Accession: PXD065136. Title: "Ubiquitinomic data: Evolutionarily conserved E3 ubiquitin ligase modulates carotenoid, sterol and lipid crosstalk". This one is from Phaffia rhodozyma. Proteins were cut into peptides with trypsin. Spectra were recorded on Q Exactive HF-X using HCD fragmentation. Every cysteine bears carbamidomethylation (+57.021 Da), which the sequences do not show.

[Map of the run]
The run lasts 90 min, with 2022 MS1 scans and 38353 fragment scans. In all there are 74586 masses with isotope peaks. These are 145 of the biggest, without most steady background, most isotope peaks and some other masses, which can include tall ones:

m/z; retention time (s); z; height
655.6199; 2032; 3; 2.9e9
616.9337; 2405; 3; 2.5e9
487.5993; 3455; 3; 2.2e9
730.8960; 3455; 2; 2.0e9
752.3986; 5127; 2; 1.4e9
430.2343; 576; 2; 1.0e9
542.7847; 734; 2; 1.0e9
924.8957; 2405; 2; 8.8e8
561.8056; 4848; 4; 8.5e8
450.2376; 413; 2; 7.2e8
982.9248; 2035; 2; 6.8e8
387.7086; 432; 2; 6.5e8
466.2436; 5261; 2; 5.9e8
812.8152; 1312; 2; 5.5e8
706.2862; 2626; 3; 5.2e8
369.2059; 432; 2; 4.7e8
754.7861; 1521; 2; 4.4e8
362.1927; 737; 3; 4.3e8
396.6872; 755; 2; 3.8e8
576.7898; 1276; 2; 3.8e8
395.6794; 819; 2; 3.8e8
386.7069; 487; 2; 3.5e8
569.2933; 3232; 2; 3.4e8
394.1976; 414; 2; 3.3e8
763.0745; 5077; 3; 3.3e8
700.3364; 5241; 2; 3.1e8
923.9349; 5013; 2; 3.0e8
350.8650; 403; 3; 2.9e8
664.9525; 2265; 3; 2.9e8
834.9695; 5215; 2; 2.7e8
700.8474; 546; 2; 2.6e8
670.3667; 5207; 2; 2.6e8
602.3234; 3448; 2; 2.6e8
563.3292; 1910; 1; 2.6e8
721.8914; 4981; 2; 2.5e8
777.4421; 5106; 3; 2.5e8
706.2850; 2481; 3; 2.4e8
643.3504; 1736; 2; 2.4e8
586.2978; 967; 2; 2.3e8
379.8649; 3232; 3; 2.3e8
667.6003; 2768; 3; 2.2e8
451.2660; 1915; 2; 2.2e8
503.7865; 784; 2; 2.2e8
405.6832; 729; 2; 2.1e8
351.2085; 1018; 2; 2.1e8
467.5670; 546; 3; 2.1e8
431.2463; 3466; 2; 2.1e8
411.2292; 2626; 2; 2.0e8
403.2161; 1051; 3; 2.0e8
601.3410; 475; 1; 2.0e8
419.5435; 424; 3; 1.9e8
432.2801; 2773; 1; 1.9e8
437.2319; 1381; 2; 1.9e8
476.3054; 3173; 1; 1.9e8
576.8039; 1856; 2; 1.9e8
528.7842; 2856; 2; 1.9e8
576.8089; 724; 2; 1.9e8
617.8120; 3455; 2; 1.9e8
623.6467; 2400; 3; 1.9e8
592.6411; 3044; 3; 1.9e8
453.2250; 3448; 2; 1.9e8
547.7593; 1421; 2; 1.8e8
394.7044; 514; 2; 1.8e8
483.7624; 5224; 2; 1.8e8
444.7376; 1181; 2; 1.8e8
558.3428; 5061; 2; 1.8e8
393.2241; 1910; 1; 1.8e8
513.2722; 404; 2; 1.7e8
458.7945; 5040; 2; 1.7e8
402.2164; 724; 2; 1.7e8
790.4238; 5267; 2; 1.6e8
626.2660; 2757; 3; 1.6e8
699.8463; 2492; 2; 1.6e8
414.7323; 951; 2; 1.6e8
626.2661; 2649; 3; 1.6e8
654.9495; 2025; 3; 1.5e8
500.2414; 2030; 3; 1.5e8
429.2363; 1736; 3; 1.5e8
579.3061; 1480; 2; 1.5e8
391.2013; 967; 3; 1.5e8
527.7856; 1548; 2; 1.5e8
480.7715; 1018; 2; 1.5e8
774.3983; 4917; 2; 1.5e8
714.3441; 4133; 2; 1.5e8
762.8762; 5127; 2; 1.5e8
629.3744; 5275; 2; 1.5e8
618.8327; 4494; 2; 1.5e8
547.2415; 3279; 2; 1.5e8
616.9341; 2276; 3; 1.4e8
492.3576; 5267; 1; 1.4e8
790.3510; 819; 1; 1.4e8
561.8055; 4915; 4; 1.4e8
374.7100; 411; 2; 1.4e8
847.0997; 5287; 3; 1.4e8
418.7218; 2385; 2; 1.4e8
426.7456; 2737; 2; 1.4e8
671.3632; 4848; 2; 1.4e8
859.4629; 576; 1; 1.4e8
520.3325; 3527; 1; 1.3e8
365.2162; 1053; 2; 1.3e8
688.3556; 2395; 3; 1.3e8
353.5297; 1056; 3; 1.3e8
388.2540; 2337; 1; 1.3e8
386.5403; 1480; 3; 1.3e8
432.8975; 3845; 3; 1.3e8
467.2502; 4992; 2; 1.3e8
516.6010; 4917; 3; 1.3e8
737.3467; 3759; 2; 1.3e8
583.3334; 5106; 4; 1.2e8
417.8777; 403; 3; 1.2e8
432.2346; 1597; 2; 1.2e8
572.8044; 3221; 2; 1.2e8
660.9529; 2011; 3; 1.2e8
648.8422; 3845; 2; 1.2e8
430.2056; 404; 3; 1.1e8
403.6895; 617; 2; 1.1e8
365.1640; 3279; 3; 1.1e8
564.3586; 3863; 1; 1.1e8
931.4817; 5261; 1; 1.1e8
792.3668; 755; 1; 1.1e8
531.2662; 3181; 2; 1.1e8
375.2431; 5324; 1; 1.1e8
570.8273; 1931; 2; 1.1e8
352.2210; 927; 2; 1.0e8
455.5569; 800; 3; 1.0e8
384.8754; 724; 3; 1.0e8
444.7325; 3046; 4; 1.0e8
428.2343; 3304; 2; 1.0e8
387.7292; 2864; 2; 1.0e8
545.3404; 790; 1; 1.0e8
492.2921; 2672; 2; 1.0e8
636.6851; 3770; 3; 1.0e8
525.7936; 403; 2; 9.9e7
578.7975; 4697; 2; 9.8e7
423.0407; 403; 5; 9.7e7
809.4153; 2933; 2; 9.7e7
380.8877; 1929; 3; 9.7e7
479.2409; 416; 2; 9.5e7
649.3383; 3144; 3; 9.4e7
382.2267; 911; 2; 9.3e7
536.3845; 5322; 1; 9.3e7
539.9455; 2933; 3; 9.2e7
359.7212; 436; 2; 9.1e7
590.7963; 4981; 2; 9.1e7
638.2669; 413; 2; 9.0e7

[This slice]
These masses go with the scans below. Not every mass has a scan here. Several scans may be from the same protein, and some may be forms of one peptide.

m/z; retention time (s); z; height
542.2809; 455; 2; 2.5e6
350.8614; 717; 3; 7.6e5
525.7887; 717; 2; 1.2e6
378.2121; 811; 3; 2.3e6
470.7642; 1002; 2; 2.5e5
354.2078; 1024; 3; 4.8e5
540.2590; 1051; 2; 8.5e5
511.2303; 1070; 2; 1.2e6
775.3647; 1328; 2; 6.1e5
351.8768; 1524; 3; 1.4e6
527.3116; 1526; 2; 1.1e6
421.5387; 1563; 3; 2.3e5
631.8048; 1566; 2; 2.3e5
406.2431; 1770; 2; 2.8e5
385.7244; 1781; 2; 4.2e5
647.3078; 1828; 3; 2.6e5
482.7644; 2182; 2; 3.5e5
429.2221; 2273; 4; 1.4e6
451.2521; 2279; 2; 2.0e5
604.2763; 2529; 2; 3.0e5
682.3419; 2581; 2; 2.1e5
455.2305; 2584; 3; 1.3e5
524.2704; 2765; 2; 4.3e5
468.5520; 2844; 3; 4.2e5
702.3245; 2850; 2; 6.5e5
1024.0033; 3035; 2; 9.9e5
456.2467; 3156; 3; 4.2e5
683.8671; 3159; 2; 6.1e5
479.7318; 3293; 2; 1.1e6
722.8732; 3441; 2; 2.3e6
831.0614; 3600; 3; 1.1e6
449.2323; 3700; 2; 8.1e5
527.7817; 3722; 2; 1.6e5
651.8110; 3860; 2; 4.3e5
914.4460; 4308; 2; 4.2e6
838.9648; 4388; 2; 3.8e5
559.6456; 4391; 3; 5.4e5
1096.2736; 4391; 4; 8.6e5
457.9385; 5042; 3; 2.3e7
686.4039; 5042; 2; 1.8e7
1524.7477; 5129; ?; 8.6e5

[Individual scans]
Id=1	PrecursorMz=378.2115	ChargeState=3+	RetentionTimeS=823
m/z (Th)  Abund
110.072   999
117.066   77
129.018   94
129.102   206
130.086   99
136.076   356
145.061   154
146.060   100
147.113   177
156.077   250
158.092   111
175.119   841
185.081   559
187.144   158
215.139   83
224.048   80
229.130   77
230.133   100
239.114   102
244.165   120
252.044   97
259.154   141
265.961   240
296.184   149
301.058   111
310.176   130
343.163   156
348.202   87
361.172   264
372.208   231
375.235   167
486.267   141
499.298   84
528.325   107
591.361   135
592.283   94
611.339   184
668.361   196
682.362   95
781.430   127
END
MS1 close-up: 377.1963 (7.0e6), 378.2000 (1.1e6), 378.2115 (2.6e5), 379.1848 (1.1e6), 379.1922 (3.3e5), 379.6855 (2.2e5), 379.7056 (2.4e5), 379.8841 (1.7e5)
Interpreted peaks:
m/z 156.077: y_1
m/z 682.362: y_6
m/z 781.430: y_7
m/z 239.114: b_2
m/z 372.208: p-H2O^3
m/z 110.072: immonium H
Peptide matches:
1. HTLVVRPSSH: uncertain, 55%

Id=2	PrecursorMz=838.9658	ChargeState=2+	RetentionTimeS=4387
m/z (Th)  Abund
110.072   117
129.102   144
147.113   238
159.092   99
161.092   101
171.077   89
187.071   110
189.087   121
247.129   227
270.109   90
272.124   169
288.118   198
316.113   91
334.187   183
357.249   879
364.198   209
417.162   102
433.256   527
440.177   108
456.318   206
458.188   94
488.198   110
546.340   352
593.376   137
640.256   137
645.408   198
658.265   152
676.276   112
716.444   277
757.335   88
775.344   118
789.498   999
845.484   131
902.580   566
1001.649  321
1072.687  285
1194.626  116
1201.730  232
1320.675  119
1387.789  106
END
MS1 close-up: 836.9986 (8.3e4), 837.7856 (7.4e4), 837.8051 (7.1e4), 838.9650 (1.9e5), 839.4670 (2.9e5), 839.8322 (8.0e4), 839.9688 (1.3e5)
Interpreted peaks:
m/z 147.113: y_1
m/z 357.249: y_3
m/z 456.318: y_4
m/z 593.376: y_5
m/z 789.498: y_7
m/z 902.580: y_8
m/z 1001.649: y_9
m/z 1072.687: y_10
m/z 1201.730: y_11
m/z 1387.789: y_13
m/z 189.087: b_2
m/z 676.276: b_7
m/z 775.344: b_8
m/z 1320.675: b_13
m/z 129.102: y_1-H2O
m/z 171.077: b_2-H2O
m/z 272.124: b_3-H2O
m/z 458.188: b_5-H2O
m/z 658.265: b_7-H2O
m/z 757.335: b_8-H2O
m/z 161.092: a_2
m/z 187.071: int GE
m/z 270.109: int TGE-H2O
m/z 288.118: int TGE
m/z 316.113: int GEE
m/z 334.187: int PVH
m/z 417.162: int TGEE
m/z 433.256: int PVHV
m/z 110.072: immonium H
Peptide matches:
1. TSTGEEAVLPVHVPLK: secure, 99%

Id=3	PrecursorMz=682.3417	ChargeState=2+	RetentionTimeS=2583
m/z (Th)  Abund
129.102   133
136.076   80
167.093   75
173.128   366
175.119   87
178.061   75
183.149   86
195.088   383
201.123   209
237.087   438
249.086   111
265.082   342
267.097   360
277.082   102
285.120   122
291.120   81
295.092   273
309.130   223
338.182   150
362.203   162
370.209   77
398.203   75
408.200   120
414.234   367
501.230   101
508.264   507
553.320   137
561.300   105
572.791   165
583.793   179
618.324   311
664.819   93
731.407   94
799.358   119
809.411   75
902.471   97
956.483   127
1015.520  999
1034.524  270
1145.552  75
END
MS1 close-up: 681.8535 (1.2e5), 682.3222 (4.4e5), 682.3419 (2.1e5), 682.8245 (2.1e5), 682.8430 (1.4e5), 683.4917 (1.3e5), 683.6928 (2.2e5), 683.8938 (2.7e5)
Interpreted peaks:
m/z 362.203: y_4
m/z 561.300: y_7
m/z 809.411: y_9
m/z 956.483: y_10
m/z 195.088: b_2
m/z 309.130: b_3
m/z 408.200: b_4
m/z 129.102: y_1-H2O
m/z 291.120: b_3-H2O
m/z 167.093: a_2
Peptide matches:
1. GHNVFFTGAAGTGK: probable, 90%

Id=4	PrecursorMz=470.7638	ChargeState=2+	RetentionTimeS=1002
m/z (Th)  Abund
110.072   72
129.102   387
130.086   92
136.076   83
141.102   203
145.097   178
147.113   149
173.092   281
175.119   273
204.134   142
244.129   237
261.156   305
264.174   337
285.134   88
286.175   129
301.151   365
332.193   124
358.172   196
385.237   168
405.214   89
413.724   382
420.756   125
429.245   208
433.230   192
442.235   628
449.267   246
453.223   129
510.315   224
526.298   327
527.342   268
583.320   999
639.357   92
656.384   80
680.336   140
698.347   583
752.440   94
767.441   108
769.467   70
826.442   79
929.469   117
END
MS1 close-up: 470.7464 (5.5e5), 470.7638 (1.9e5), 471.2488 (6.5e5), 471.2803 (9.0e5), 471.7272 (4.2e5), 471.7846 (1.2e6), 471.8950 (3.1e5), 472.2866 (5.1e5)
Interpreted peaks:
m/z 147.113: y_1
m/z 129.102: y_1-H2O
m/z 130.086: y_1-NH3
m/z 110.072: immonium H
Peptide matches:
1. TGGTGLHGLK: uncertain, 60%
2. RANSLHGGK as its M+1 isotope: outside chance, 5%

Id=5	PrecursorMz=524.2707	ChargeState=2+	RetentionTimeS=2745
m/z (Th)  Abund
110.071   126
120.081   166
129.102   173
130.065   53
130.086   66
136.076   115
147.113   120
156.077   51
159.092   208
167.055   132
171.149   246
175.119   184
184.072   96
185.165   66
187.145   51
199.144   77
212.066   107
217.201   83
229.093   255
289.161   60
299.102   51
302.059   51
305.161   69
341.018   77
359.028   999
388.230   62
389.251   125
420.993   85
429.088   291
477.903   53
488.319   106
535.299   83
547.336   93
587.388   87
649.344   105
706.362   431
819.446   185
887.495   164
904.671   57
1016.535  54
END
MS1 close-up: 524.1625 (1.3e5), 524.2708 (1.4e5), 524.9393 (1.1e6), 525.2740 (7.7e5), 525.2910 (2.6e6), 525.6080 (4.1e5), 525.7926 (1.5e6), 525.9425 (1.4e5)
Interpreted peaks:
m/z 175.119: y_1
m/z 289.161: y_2
m/z 388.230: y_3
m/z 535.299: y_4
m/z 649.344: y_5
m/z 706.362: y_6
m/z 819.446: y_7
m/z 229.093: b_2
m/z 212.066: b_2-NH3
m/z 120.081: immonium F
Peptide matches:
1. NNLGNFVNR: secure, 99%

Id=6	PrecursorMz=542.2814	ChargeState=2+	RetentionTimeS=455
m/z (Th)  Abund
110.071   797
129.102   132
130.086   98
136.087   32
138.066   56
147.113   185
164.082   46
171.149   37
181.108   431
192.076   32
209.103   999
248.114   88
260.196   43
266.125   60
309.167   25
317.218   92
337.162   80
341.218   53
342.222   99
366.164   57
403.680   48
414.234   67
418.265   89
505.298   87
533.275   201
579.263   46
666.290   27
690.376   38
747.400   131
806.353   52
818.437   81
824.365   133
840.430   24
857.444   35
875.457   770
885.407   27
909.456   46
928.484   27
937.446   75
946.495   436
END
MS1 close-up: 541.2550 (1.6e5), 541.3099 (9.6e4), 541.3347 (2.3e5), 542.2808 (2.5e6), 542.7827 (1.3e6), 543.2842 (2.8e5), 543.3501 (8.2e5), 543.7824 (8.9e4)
Interpreted peaks:
m/z 147.113: y_1
m/z 260.196: y_2
m/z 317.218: y_3
m/z 418.265: y_4
m/z 505.298: y_5
m/z 690.376: y_7
m/z 747.400: y_8
m/z 818.437: y_9
m/z 875.457: y_10
m/z 946.495: y_11
m/z 209.103: b_2
m/z 266.125: b_3
m/z 337.162: b_4
m/z 579.263: b_7
m/z 666.290: b_8
m/z 824.365: b_10
m/z 937.446: b_11
m/z 129.102: y_1-H2O
m/z 130.086: y_1-NH3
m/z 857.444: y_10-H2O
m/z 928.484: y_11-H2O
m/z 248.114: b_3-H2O
m/z 806.353: b_10-H2O
m/z 403.680: b_10-H2O^2
m/z 181.108: a_2
m/z 309.167: a_4
m/z 909.456: a_11
m/z 533.275: p-H2O^2
m/z 110.071: immonium H
Peptide matches:
1. HAGAGGQSTGLK: secure, 99%

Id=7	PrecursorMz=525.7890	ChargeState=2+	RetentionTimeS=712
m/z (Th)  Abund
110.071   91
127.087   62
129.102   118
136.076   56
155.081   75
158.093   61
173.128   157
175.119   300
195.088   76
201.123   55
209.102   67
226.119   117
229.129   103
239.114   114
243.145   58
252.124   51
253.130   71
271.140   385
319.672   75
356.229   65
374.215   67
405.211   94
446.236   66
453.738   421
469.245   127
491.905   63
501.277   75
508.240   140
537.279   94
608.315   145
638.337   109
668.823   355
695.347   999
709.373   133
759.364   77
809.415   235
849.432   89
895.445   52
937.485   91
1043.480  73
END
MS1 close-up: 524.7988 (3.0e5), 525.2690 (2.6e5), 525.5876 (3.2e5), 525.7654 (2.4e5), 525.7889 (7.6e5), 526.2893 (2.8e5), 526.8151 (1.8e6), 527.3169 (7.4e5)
Interpreted peaks:
m/z 175.119: y_1
m/z 374.215: y_3
m/z 537.279: y_4
m/z 608.315: y_5
m/z 695.347: y_6
m/z 937.485: y_7
m/z 469.245: y_7^2
m/z 356.229: b_2
m/z 158.093: y_1-NH3
m/z 136.076: immonium Y
Peptide matches:
1. LK[GG]SAYAQR: secure, 99%

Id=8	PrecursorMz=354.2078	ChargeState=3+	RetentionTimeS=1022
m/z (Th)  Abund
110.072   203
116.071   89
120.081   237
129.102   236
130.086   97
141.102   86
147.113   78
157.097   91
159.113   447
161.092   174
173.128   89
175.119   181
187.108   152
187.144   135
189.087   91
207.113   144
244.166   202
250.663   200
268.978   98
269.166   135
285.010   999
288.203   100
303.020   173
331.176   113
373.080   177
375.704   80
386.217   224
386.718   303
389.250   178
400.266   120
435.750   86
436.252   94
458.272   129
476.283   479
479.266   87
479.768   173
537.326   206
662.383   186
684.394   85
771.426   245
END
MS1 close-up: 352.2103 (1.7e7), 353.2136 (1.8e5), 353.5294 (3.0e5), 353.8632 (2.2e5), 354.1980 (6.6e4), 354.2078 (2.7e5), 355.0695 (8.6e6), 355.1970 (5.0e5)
Interpreted peaks:
m/z 175.119: y_1
m/z 288.203: y_2
m/z 389.250: y_3
m/z 476.283: y_4
m/z 662.383: y_6
m/z 157.097: b_2
m/z 458.272: y_4-H2O
m/z 129.102: a_2
Peptide matches:
1. VGK[GG]SVSTIR: probable, 95%
Likely interfering peptide: TSVSFHRPK, charge 3, m/z 353.53; its peaks: y_1 147.113, b_2 189.087, y_2 244.166, y_3 400.266, y_4 537.326, y_5 684.394, y_6 771.426

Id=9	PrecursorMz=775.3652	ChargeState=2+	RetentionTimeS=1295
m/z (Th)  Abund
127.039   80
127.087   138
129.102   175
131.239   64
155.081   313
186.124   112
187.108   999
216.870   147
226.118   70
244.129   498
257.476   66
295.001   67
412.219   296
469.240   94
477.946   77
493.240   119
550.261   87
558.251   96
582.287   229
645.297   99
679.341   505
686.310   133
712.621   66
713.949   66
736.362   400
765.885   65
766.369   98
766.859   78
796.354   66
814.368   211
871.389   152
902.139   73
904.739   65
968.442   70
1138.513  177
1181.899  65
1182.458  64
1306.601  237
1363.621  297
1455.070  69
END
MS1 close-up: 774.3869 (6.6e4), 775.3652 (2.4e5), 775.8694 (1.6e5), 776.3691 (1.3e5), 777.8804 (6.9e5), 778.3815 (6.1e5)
Interpreted peaks: -
Peptide matches: no confident match

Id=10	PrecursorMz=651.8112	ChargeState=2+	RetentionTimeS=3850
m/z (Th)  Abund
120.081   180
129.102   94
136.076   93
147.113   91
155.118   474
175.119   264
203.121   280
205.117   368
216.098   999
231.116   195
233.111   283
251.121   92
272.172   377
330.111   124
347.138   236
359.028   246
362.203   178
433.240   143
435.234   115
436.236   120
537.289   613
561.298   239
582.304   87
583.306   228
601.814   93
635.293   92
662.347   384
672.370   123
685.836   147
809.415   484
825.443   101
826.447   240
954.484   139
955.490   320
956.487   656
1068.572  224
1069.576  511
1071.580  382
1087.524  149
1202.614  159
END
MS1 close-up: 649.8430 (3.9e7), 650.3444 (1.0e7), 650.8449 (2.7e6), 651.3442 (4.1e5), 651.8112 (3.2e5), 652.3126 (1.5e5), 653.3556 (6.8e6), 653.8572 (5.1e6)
Interpreted peaks:
m/z 147.113: y_1
m/z 362.203: y_4
m/z 433.240: y_5
m/z 561.298: y_7
m/z 662.347: y_8
m/z 809.415: y_9
m/z 956.487: y_10
m/z 1087.524: y_11
m/z 216.098: b_2
m/z 347.138: b_3
m/z 129.102: y_1-H2O
m/z 330.111: b_3-NH3
m/z 120.081: immonium F
Peptide matches:
1. TNMFFTGAAGTGK: secure, 99%

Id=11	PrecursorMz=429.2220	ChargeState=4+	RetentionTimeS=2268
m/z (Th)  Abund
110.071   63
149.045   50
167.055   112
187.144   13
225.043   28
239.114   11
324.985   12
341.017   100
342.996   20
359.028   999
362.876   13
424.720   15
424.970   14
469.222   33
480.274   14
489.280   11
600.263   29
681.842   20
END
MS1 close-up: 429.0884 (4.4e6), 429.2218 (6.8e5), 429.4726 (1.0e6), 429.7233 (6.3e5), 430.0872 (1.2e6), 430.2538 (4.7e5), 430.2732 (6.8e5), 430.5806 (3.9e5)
Interpreted peaks:
m/z 469.222: y_3
m/z 600.263: y_4
m/z 681.842: y_11^2
m/z 239.114: b_2
m/z 489.280: b_9^2
m/z 480.274: b_9-H2O^2
m/z 424.720: p-H2O^4
m/z 424.970: p-NH3^4
m/z 110.071: immonium H
Peptide matches:
1. HTLVVRPSSHMYMR: probable, 90%

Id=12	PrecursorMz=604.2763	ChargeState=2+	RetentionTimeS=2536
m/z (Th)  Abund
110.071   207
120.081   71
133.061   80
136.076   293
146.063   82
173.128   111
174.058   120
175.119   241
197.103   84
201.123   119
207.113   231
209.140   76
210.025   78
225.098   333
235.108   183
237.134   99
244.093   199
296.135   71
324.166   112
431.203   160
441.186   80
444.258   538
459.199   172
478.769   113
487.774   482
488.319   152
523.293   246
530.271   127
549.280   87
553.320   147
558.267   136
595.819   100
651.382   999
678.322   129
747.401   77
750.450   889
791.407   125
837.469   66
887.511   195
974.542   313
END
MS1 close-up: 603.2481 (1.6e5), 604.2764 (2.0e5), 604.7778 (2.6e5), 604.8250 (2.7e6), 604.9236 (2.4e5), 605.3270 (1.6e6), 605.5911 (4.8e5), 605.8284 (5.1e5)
Interpreted peaks:
m/z 549.280: y_3
m/z 678.322: y_4
m/z 791.407: y_5
m/z 174.058: b_1
m/z 146.063: a_1
Peptide matches:
1. [Acetyl]-MDQLECK[GG]K: uncertain, 55%
2. [Acetyl]-MDQLECKK[GG]: outside chance, 30%

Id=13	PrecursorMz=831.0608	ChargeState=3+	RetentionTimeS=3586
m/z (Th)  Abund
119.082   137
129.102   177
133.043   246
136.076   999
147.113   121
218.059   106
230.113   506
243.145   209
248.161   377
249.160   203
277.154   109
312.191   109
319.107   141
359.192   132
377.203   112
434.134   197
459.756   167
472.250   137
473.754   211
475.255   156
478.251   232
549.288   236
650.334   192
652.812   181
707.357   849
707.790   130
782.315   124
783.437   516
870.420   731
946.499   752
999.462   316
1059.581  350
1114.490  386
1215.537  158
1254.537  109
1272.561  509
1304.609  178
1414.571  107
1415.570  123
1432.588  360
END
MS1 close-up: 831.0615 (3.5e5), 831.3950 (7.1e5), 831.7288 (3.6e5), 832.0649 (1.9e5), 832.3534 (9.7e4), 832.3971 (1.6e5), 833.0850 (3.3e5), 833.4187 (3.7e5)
Interpreted peaks:
m/z 147.113: y_1
m/z 248.161: y_2
m/z 377.203: y_3
m/z 478.251: y_4
m/z 549.288: y_5
m/z 650.334: y_6
m/z 707.357: y_7
m/z 870.420: y_8
m/z 999.462: y_9
m/z 1114.490: y_10
m/z 1215.537: y_11
m/z 1272.561: y_12
m/z 1432.588: y_13
m/z 230.113: b_2
m/z 472.250: b_4
m/z 783.437: b_7
m/z 946.499: b_8
m/z 473.754: b_8^2
m/z 1059.581: b_9
m/z 129.102: y_1-H2O
m/z 359.192: y_3-H2O
m/z 1254.537: y_12-H2O
m/z 1414.571: y_13-H2O
m/z 1415.570: y_13-NH3
m/z 707.790: y_13-H2O^2
m/z 218.059: int CG
m/z 243.145: int NK
m/z 249.160: int IY-CO
m/z 277.154: int IY
m/z 312.191: int PTI
m/z 319.107: int CGT
m/z 434.134: int CGTD
m/z 475.255: int PTIY
m/z 133.043: immonium C(cam)
m/z 136.076: immonium Y
Peptide matches:
1. TQNKPTIYICGTDEYGTATETK: secure, 99%

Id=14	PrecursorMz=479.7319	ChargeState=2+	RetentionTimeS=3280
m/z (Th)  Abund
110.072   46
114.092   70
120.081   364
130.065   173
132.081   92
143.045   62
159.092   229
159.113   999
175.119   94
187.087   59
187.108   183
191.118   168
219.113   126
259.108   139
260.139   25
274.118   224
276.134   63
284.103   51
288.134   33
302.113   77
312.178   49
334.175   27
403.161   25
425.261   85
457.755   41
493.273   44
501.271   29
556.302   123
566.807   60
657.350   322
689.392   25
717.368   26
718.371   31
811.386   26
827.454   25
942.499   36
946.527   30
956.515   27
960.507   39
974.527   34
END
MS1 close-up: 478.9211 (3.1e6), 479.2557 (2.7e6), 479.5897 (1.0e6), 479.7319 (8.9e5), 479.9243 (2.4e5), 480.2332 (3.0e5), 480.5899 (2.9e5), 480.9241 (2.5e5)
Interpreted peaks:
m/z 175.119: y_1
m/z 312.178: y_2
m/z 425.261: y_3
m/z 556.302: y_4
m/z 657.350: y_5
m/z 302.113: b_2
m/z 403.161: b_3
m/z 284.103: b_2-H2O
m/z 274.118: a_2
m/z 110.072: immonium H
m/z 159.092: immonium W
Peptide matches:
1. DWTMLHR: secure, 99%

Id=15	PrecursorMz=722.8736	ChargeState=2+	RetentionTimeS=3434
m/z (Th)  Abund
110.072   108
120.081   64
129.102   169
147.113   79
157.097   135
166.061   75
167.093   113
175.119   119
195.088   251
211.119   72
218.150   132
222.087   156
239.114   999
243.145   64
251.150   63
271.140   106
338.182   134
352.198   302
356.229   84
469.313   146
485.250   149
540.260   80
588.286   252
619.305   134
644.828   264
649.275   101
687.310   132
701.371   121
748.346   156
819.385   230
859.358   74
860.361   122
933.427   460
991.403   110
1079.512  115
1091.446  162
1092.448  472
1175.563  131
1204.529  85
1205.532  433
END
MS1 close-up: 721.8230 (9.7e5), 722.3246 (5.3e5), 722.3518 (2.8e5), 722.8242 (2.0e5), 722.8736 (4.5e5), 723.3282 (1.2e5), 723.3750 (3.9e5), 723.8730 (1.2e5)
Interpreted peaks: -
Peptide matches: none found

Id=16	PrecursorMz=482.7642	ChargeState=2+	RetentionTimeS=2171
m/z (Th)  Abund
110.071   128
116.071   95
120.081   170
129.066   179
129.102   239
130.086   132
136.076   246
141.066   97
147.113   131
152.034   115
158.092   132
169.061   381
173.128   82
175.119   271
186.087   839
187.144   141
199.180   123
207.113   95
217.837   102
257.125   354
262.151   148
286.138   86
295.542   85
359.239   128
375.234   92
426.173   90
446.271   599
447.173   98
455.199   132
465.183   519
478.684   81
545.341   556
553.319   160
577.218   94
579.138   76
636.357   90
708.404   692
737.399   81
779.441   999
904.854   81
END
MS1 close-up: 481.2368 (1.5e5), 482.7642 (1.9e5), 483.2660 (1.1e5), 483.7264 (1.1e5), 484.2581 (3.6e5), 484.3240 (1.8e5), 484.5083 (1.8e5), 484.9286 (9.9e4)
Interpreted peaks:
m/z 175.119: y_1
m/z 262.151: y_2
m/z 375.234: y_3
m/z 446.271: y_4
m/z 545.341: y_5
m/z 708.404: y_6
m/z 779.441: y_7
m/z 186.087: b_2
m/z 257.125: b_3
m/z 169.061: b_2-NH3
m/z 158.092: a_2
m/z 136.076: immonium Y
Peptide matches:
1. GQAYVALSR: favoured, 80%
2. GQAYVAISR: outside chance, 15%

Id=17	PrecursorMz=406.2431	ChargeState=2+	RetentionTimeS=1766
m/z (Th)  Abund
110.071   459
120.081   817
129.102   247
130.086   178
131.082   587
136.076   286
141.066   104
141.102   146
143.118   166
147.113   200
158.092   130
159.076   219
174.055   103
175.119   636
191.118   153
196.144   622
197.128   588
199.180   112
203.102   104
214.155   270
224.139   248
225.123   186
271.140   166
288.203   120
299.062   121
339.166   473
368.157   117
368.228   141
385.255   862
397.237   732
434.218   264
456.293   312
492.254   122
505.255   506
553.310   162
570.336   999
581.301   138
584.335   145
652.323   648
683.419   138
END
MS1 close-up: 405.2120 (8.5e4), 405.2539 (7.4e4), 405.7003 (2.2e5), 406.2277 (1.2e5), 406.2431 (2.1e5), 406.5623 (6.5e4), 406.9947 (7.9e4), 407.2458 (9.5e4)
Interpreted peaks:
m/z 175.119: y_1
m/z 288.203: y_2
m/z 385.255: y_3
m/z 456.293: y_4
m/z 570.336: y_5
m/z 683.419: y_6
m/z 158.092: y_1-NH3
m/z 368.228: y_3-NH3
m/z 553.310: y_5-NH3
m/z 224.139: b_2-H2O
m/z 225.123: b_2-NH3
m/z 339.166: b_3-NH3
m/z 214.155: a_2
m/z 397.237: p-H2O^2
Peptide matches:
1. QLNAPLR: secure, 99%

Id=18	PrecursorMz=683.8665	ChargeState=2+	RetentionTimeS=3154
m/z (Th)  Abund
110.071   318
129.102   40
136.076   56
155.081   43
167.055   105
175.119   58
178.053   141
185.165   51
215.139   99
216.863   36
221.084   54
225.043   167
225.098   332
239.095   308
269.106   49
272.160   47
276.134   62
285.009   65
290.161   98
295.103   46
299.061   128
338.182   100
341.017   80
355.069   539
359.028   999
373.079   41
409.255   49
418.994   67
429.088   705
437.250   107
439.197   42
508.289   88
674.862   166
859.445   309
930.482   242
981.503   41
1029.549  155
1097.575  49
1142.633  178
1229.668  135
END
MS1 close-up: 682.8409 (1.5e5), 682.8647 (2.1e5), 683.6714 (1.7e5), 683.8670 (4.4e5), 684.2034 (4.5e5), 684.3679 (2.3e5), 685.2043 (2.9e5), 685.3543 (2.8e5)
Interpreted peaks:
m/z 175.119: y_1
m/z 859.445: y_8
m/z 930.482: y_9
m/z 1029.549: y_10
m/z 1142.633: y_11
m/z 1229.668: y_12
m/z 225.098: b_2
m/z 338.182: b_3
m/z 437.250: b_4
m/z 508.289: b_5
m/z 409.255: a_4
m/z 674.862: p-H2O^2
m/z 110.071: immonium H
Peptide matches:
1. HSLVAPSLMAGQR: secure, 99%

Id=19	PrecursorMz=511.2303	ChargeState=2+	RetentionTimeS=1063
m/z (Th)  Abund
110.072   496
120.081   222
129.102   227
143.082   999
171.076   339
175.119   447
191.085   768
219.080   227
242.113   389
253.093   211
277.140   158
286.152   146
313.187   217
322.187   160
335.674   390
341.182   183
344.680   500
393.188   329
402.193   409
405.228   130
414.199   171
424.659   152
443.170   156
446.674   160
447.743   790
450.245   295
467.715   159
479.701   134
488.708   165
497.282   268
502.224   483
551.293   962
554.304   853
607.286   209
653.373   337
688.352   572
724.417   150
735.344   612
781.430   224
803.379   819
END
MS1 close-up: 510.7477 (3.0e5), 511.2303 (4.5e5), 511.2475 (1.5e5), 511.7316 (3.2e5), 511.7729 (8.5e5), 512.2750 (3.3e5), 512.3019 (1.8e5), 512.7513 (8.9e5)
Interpreted peaks:
m/z 175.119: y_1
m/z 322.187: y_2
m/z 450.245: y_3
m/z 551.293: y_4
m/z 688.352: y_5
m/z 344.680: y_5^2
m/z 803.379: y_6
m/z 402.193: y_6^2
m/z 467.715: y_7^2
m/z 219.080: b_2
m/z 335.674: y_5-H2O^2
m/z 393.188: y_6-H2O^2
m/z 191.085: a_2
m/z 502.224: p-H2O^2
m/z 253.093: int DH
m/z 110.072: immonium H
m/z 120.081: immonium F
Peptide matches:
1. SMDHTQFR: secure, 99%

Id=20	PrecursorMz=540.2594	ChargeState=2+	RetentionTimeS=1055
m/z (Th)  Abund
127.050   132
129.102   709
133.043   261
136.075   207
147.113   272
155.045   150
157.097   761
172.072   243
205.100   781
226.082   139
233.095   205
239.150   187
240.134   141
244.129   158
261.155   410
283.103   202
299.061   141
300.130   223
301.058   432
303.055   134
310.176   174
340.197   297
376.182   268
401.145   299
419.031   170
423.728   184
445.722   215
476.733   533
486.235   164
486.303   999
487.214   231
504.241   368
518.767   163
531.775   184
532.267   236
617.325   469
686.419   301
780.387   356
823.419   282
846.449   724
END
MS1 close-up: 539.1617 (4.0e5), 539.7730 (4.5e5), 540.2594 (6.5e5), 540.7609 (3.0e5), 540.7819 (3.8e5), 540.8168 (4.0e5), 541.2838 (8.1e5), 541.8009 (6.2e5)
Interpreted peaks:
m/z 147.113: y_1
m/z 261.155: y_2
m/z 376.182: y_3
m/z 504.241: y_4
m/z 617.325: y_5
m/z 780.387: y_6
m/z 172.072: b_2
m/z 300.130: b_3
m/z 129.102: y_1-H2O
m/z 244.129: y_2-NH3
m/z 486.235: y_4-H2O
m/z 487.214: y_4-NH3
m/z 445.722: y_7-H2O^2
m/z 155.045: b_2-NH3
m/z 283.103: b_3-NH3
m/z 136.075: immonium Y
Peptide matches:
1. GNQYIQDNK: secure, 99%

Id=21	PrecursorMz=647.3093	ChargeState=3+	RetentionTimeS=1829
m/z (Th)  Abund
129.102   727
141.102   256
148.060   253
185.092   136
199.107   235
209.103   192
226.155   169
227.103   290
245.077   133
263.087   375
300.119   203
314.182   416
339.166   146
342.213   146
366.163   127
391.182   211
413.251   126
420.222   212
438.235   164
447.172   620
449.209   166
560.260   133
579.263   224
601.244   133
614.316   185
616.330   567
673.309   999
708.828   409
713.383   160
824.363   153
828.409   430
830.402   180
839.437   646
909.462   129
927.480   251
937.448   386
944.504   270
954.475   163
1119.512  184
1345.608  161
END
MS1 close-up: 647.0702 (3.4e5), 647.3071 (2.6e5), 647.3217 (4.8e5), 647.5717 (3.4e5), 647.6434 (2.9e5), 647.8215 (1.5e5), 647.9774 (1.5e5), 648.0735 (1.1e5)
Against scan 6, the neutral mass is about 856.36 Da heavier. Recurring here: scan 6's b_2, b_7, b_10 and b_11.
Interpreted peaks:
m/z 148.060: y_1
m/z 263.087: y_2
m/z 447.172: y_4
m/z 209.103: b_2
m/z 579.263: b_7
m/z 824.363: b_10
m/z 937.448: b_11
m/z 245.077: y_2-H2O
m/z 300.119: int PSD
m/z 413.251: int GLK[GG]
Peptide matches:
1. HAGAGGQSTGLK[GG]VTNPSDE: probable, 90%

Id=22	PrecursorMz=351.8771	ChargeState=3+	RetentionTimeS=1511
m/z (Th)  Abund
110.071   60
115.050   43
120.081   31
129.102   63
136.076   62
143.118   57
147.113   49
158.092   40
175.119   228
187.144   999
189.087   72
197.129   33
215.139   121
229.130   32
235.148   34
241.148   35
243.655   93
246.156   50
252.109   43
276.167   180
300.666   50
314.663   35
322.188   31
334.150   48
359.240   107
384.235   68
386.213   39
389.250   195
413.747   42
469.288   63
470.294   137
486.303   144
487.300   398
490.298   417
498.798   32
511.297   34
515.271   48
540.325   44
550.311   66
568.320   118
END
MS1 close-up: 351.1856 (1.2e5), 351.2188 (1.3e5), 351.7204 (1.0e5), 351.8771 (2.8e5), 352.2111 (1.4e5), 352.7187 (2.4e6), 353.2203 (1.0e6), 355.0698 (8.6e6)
Interpreted peaks:
m/z 175.119: y_1
m/z 276.167: y_2
m/z 389.250: y_3
m/z 486.303: y_4
m/z 243.655: y_4^2
m/z 413.747: y_7^2
m/z 470.294: y_8^2
m/z 498.798: y_9^2
m/z 115.050: b_2
m/z 384.235: b_4
m/z 241.148: b_5^2
m/z 568.320: b_6
m/z 158.092: y_1-NH3
m/z 550.311: b_6-H2O
m/z 540.325: a_6
Peptide matches:
1. GGLRPSPITR: secure, 99%

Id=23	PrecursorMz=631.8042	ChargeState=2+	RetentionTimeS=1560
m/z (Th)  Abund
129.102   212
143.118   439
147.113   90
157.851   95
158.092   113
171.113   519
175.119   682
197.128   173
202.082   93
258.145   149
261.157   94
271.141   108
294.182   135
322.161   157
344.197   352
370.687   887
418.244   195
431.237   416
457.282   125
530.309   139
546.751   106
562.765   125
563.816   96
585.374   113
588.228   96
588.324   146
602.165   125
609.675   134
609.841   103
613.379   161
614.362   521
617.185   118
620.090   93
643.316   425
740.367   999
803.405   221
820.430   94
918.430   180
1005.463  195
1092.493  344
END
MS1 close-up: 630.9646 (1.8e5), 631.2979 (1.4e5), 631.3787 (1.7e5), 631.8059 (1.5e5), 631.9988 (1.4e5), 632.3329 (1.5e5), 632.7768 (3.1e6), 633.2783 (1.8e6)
Interpreted peaks:
m/z 147.113: y_1
m/z 294.182: y_2
m/z 431.237: y_3
m/z 530.309: y_4
m/z 803.405: y_7
m/z 918.430: y_8
m/z 1005.463: y_9
m/z 1092.493: y_10
m/z 546.751: y_10^2
m/z 171.113: b_2
m/z 258.145: b_3
m/z 129.102: y_1-H2O
m/z 143.118: a_2
Peptide matches:
1. VASSDGTDVHFK: secure, 99%

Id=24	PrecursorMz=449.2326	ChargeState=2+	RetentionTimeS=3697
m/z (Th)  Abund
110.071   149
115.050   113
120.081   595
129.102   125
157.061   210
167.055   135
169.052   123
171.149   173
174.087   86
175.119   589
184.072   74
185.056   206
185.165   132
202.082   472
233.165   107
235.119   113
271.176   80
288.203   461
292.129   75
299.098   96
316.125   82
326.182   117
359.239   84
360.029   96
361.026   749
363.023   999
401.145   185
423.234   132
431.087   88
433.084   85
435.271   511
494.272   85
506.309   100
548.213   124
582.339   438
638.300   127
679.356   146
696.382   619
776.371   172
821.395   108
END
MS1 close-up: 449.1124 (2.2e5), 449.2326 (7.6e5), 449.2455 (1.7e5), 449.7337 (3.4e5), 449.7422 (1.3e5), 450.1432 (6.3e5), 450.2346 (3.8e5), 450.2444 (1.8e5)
Interpreted peaks:
m/z 175.119: y_1
m/z 288.203: y_2
m/z 435.271: y_3
m/z 582.339: y_4
m/z 696.382: y_5
m/z 202.082: b_2
m/z 316.125: b_3
m/z 271.176: y_2-NH3
m/z 679.356: y_5-NH3
m/z 184.072: b_2-H2O
m/z 185.056: b_2-NH3
m/z 299.098: b_3-NH3
m/z 174.087: a_2
m/z 120.081: immonium F
Peptide matches:
1. SNNFFLR: secure, 99%

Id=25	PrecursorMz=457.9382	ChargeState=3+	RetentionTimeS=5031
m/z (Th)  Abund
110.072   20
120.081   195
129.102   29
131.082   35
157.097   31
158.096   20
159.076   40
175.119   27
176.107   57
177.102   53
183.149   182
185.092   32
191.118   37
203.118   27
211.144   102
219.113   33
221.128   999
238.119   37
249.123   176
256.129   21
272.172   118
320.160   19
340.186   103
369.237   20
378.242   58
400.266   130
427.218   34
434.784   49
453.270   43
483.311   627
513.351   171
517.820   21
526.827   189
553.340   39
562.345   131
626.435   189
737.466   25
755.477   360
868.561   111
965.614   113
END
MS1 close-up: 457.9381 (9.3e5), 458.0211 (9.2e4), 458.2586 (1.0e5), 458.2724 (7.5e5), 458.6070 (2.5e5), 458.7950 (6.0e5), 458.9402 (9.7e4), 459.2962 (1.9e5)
Interpreted peaks:
m/z 175.119: y_1
m/z 272.172: y_2
m/z 400.266: y_3
m/z 513.351: y_4
m/z 626.435: y_5
m/z 755.477: y_6
m/z 378.242: y_6^2
m/z 868.561: y_7
m/z 434.784: y_7^2
m/z 965.614: y_8
m/z 483.311: y_8^2
m/z 526.827: y_9^2
m/z 562.345: y_10^2
m/z 249.123: b_2
m/z 320.160: b_3
m/z 737.466: y_6-H2O
m/z 369.237: y_6-H2O^2
m/z 517.820: y_9-H2O^2
m/z 553.340: y_10-H2O^2
m/z 221.128: a_2
m/z 131.082: int AS-CO
m/z 157.097: int SP-CO
m/z 159.076: int AS
m/z 183.149: int PI-CO
m/z 185.092: int SP
m/z 191.118: int FA-CO
m/z 211.144: int PI
m/z 219.113: int FA
m/z 238.119: int ASP-H2O
m/z 256.129: int ASP
m/z 340.186: int PIE
m/z 427.218: int SPIE
m/z 453.270: int PIEL
m/z 120.081: immonium F
Peptide matches:
1. TFASPIELLKPR: secure, 99%

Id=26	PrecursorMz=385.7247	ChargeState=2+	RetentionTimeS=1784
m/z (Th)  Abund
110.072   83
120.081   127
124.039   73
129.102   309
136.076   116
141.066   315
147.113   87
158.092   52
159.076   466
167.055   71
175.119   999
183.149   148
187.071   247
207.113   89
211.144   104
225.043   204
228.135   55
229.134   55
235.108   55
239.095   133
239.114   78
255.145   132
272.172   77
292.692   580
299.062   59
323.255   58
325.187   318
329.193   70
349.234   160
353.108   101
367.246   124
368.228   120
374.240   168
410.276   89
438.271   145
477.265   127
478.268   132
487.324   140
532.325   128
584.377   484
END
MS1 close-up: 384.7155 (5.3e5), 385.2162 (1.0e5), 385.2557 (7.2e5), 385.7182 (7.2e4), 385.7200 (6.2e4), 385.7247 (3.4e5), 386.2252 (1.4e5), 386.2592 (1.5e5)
Interpreted peaks:
m/z 147.113: y_1
m/z 374.240: y_3
m/z 487.324: y_4
m/z 584.377: y_5
m/z 292.692: y_5^2
m/z 187.071: b_2
m/z 129.102: y_1-H2O
m/z 159.076: a_2
m/z 325.187: int PIN
m/z 438.271: int PINI
Peptide matches:
1. GEPINIK: favoured, 75%

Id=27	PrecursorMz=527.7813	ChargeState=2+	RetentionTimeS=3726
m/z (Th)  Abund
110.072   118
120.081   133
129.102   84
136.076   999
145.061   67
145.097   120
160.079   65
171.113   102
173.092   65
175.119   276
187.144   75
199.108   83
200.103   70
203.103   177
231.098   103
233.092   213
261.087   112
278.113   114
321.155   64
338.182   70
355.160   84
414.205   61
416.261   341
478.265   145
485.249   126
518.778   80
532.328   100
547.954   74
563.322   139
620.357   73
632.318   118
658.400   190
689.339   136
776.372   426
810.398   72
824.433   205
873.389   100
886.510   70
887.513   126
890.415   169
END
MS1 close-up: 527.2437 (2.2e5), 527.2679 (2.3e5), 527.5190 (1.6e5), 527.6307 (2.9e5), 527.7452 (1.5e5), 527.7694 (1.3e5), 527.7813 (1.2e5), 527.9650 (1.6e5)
Interpreted peaks:
m/z 478.265: y_4
m/z 129.102: y_1-H2O
m/z 518.778: p-H2O^2
m/z 120.081: immonium F
m/z 136.076: immonium Y
Peptide matches:
1. QTLAYPFSK: outside chance, 35%

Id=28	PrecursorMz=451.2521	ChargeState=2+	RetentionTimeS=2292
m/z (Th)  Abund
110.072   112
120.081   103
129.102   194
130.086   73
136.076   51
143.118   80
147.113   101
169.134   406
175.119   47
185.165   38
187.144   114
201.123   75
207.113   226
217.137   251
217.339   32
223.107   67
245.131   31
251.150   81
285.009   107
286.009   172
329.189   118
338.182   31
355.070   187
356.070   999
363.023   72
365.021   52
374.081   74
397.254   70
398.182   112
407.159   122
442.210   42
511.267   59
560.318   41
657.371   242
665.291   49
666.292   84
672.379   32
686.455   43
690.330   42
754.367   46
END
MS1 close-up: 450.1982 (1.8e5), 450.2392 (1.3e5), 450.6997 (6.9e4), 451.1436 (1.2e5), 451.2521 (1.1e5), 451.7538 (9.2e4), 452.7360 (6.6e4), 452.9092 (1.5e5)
Interpreted peaks:
m/z 147.113: y_1
m/z 397.254: y_3
m/z 560.318: y_4
m/z 657.371: y_5
m/z 329.189: y_5^2
m/z 245.131: b_2
m/z 129.102: y_1-H2O
m/z 130.086: y_1-NH3
m/z 217.137: a_2
m/z 398.182: int PYH
m/z 511.267: int PYHL
m/z 110.072: immonium H
m/z 136.076: immonium Y
Peptide matches:
1. LMPYHLK: uncertain, 60%

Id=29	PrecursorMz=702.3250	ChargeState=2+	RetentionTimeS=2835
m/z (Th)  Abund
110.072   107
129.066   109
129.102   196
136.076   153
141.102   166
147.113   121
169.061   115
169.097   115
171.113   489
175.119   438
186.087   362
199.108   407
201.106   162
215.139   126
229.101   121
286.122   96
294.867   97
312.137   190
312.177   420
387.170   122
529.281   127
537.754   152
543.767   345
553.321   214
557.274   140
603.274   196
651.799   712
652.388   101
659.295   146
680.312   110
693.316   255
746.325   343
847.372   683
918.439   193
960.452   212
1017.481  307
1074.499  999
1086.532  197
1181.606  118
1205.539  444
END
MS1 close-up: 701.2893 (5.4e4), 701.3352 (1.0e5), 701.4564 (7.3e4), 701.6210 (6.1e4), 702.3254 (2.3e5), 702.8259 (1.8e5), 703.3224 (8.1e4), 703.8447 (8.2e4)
Interpreted peaks:
m/z 175.119: y_1
m/z 312.177: y_2
m/z 659.295: y_5
m/z 746.325: y_6
m/z 847.372: y_7
m/z 960.452: y_8
m/z 1017.481: y_9
m/z 1074.499: y_10
m/z 537.754: y_10^2
m/z 1205.539: y_11
m/z 603.274: y_11^2
m/z 651.799: y_12^2
m/z 199.108: b_2
m/z 387.170: b_4
m/z 557.274: b_6
m/z 312.137: b_3-H2O
m/z 171.113: a_2
m/z 529.281: a_6
m/z 693.316: p-H2O^2
m/z 201.106: int PM-CO
m/z 215.139: int LT
m/z 229.101: int PM
m/z 286.122: int PMG
m/z 110.072: immonium H
Peptide matches:
1. TPMGGLTSSMEHR: secure, 99%

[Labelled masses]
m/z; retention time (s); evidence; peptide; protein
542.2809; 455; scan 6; HAGAGGQSTGLK; 1,3-beta-glucan synthase/callose synthase catalytic subunit (A0A0F7SRW0)
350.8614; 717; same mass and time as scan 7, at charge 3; LK[GG]SAYAQR; Ubiquitin-like proteins (A0A0F7SFC6)
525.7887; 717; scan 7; LK[GG]SAYAQR; Ubiquitin-like proteins (A0A0F7SFC6)
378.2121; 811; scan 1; HTLVVRPSSH (uncertain); methionine--tRNA ligase (A0A0F7SKF8), if the peptide is right
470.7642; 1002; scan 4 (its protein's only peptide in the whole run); TGGTGLHGLK (uncertain); CFA20 domain-containing protein (A0A0F7SLJ8), if the peptide is right (rests on one peptide)
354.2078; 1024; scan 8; VGK[GG]SVSTIR; Ubiquitin-like proteins (A0A0F7SFC6)
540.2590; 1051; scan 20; GNQYIQDNK; methionine--tRNA ligase (A0A0F7SKF8)
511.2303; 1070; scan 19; SMDHTQFR; methionine--tRNA ligase (A0A0F7SKF8)
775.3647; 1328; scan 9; not assigned; -
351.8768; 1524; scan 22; GGLRPSPITR; methionine--tRNA ligase (A0A0F7SKF8)
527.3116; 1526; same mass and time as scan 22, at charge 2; GGLRPSPITR; methionine--tRNA ligase (A0A0F7SKF8)
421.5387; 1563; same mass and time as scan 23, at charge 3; VASSDGTDVHFK; Ubiquitin-like proteins (A0A0F7SFC6)
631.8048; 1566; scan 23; VASSDGTDVHFK; Ubiquitin-like proteins (A0A0F7SFC6)
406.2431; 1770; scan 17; QLNAPLR; methionine--tRNA ligase (A0A0F7SKF8)
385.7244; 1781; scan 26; GEPINIK (uncertain); Ubiquitin-like proteins (A0A0F7SFC6), if the peptide is right
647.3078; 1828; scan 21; HAGAGGQSTGLK[GG]VTNPSDE; 1,3-beta-glucan synthase/callose synthase catalytic subunit (A0A0F7SRW0)
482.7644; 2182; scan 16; GQAYVALSR (I or L uncertain); ATP-dependent DNA helicase (A0A0F7SSC4)
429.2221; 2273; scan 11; HTLVVRPSSHMYMR; methionine--tRNA ligase (A0A0F7SKF8)
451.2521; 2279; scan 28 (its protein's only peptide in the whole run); LMPYHLK (uncertain); Class 2 transcription repressor NC2, alpha subunit (DRAP1) (A0A0F7SY22), if the peptide is right (rests on one peptide)
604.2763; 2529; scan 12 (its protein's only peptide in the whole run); [Acetyl]-MDQLECK[GG]K (site uncertain); General amino acid permease (A0A0F7SHF8) (rests on one peptide)
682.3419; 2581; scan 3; GHNVFFTGAAGTGK; ATP-dependent DNA helicase (A0A0F7SSC4)
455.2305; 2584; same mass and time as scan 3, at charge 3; GHNVFFTGAAGTGK; ATP-dependent DNA helicase (A0A0F7SSC4)
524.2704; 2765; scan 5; NNLGNFVNR; methionine--tRNA ligase (A0A0F7SKF8)
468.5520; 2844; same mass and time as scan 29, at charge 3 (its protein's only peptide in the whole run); TPMGGLTSSMEHR; BZIP domain-containing protein (A0A0F7SMN9) (rests on one peptide)
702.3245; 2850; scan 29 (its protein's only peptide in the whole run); TPMGGLTSSMEHR; BZIP domain-containing protein (A0A0F7SMN9) (rests on one peptide)
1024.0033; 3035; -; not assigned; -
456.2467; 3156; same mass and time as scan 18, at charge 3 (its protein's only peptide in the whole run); HSLVAPSLMAGQR; Concanavalin A-like lectin/glucanase, subgroup (A0A0F7SPH5) (rests on one peptide)
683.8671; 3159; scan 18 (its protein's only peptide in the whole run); HSLVAPSLMAGQR; Concanavalin A-like lectin/glucanase, subgroup (A0A0F7SPH5) (rests on one peptide)
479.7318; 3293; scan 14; DWTMLHR; methionine--tRNA ligase (A0A0F7SKF8)
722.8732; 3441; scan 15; not assigned; -
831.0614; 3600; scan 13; TQNKPTIYICGTDEYGTATETK; methionine--tRNA ligase (A0A0F7SKF8)
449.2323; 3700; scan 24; SNNFFLR; ATP-dependent DNA helicase (A0A0F7SSC4)
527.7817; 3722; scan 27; QTLAYPFSK (only a guess); Mitochondrial/chloroplast ribosomal protein L19 (A0A0F7SHH9), if the peptide is right
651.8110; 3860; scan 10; TNMFFTGAAGTGK; a variant or close relative of ATP-dependent DNA helicase (A0A0F7SSC4)
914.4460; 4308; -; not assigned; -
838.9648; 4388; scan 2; TSTGEEAVLPVHVPLK; Mitochondrial/chloroplast ribosomal protein L19 (A0A0F7SHH9)
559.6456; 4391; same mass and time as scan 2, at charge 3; TSTGEEAVLPVHVPLK; Mitochondrial/chloroplast ribosomal protein L19 (A0A0F7SHH9)
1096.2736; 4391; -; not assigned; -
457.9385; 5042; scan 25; TFASPIELLKPR; methionine--tRNA ligase (A0A0F7SKF8)
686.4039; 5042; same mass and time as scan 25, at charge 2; TFASPIELLKPR; methionine--tRNA ligase (A0A0F7SKF8)
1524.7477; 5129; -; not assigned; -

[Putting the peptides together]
- Scans 3, 10, 16 and 24: 4 peptides of ATP-dependent DNA helicase (A0A0F7SSC4, Phaffia rhodozyma) or of its close relatives.
- Scans 5, 11, 13, 14, 17, 19, 20, 22 and 25: 9 peptides of methionine--tRNA ligase (A0A0F7SKF8, Phaffia rhodozyma). These scans cover residues 70-91, 194-205, 212-225, 265-274, 358-364, 432-440, 491-498, 511-519 and 564-570 of its 703 residues. Scan 1 may belong here too.
- Scans 6 and 21: 2 peptides of 1,3-beta-glucan synthase/callose synthase catalytic subunit (A0A0F7SRW0, Phaffia rhodozyma). These scans cover residues 556-574 of its 574 residues.
- Scans 7, 8 and 23: 3 peptides of Ubiquitin-like proteins (A0A0F7SFC6, Phaffia rhodozyma). These scans cover residues 24-35 and 45-61 of its 101 residues. Scan 26 may belong here too.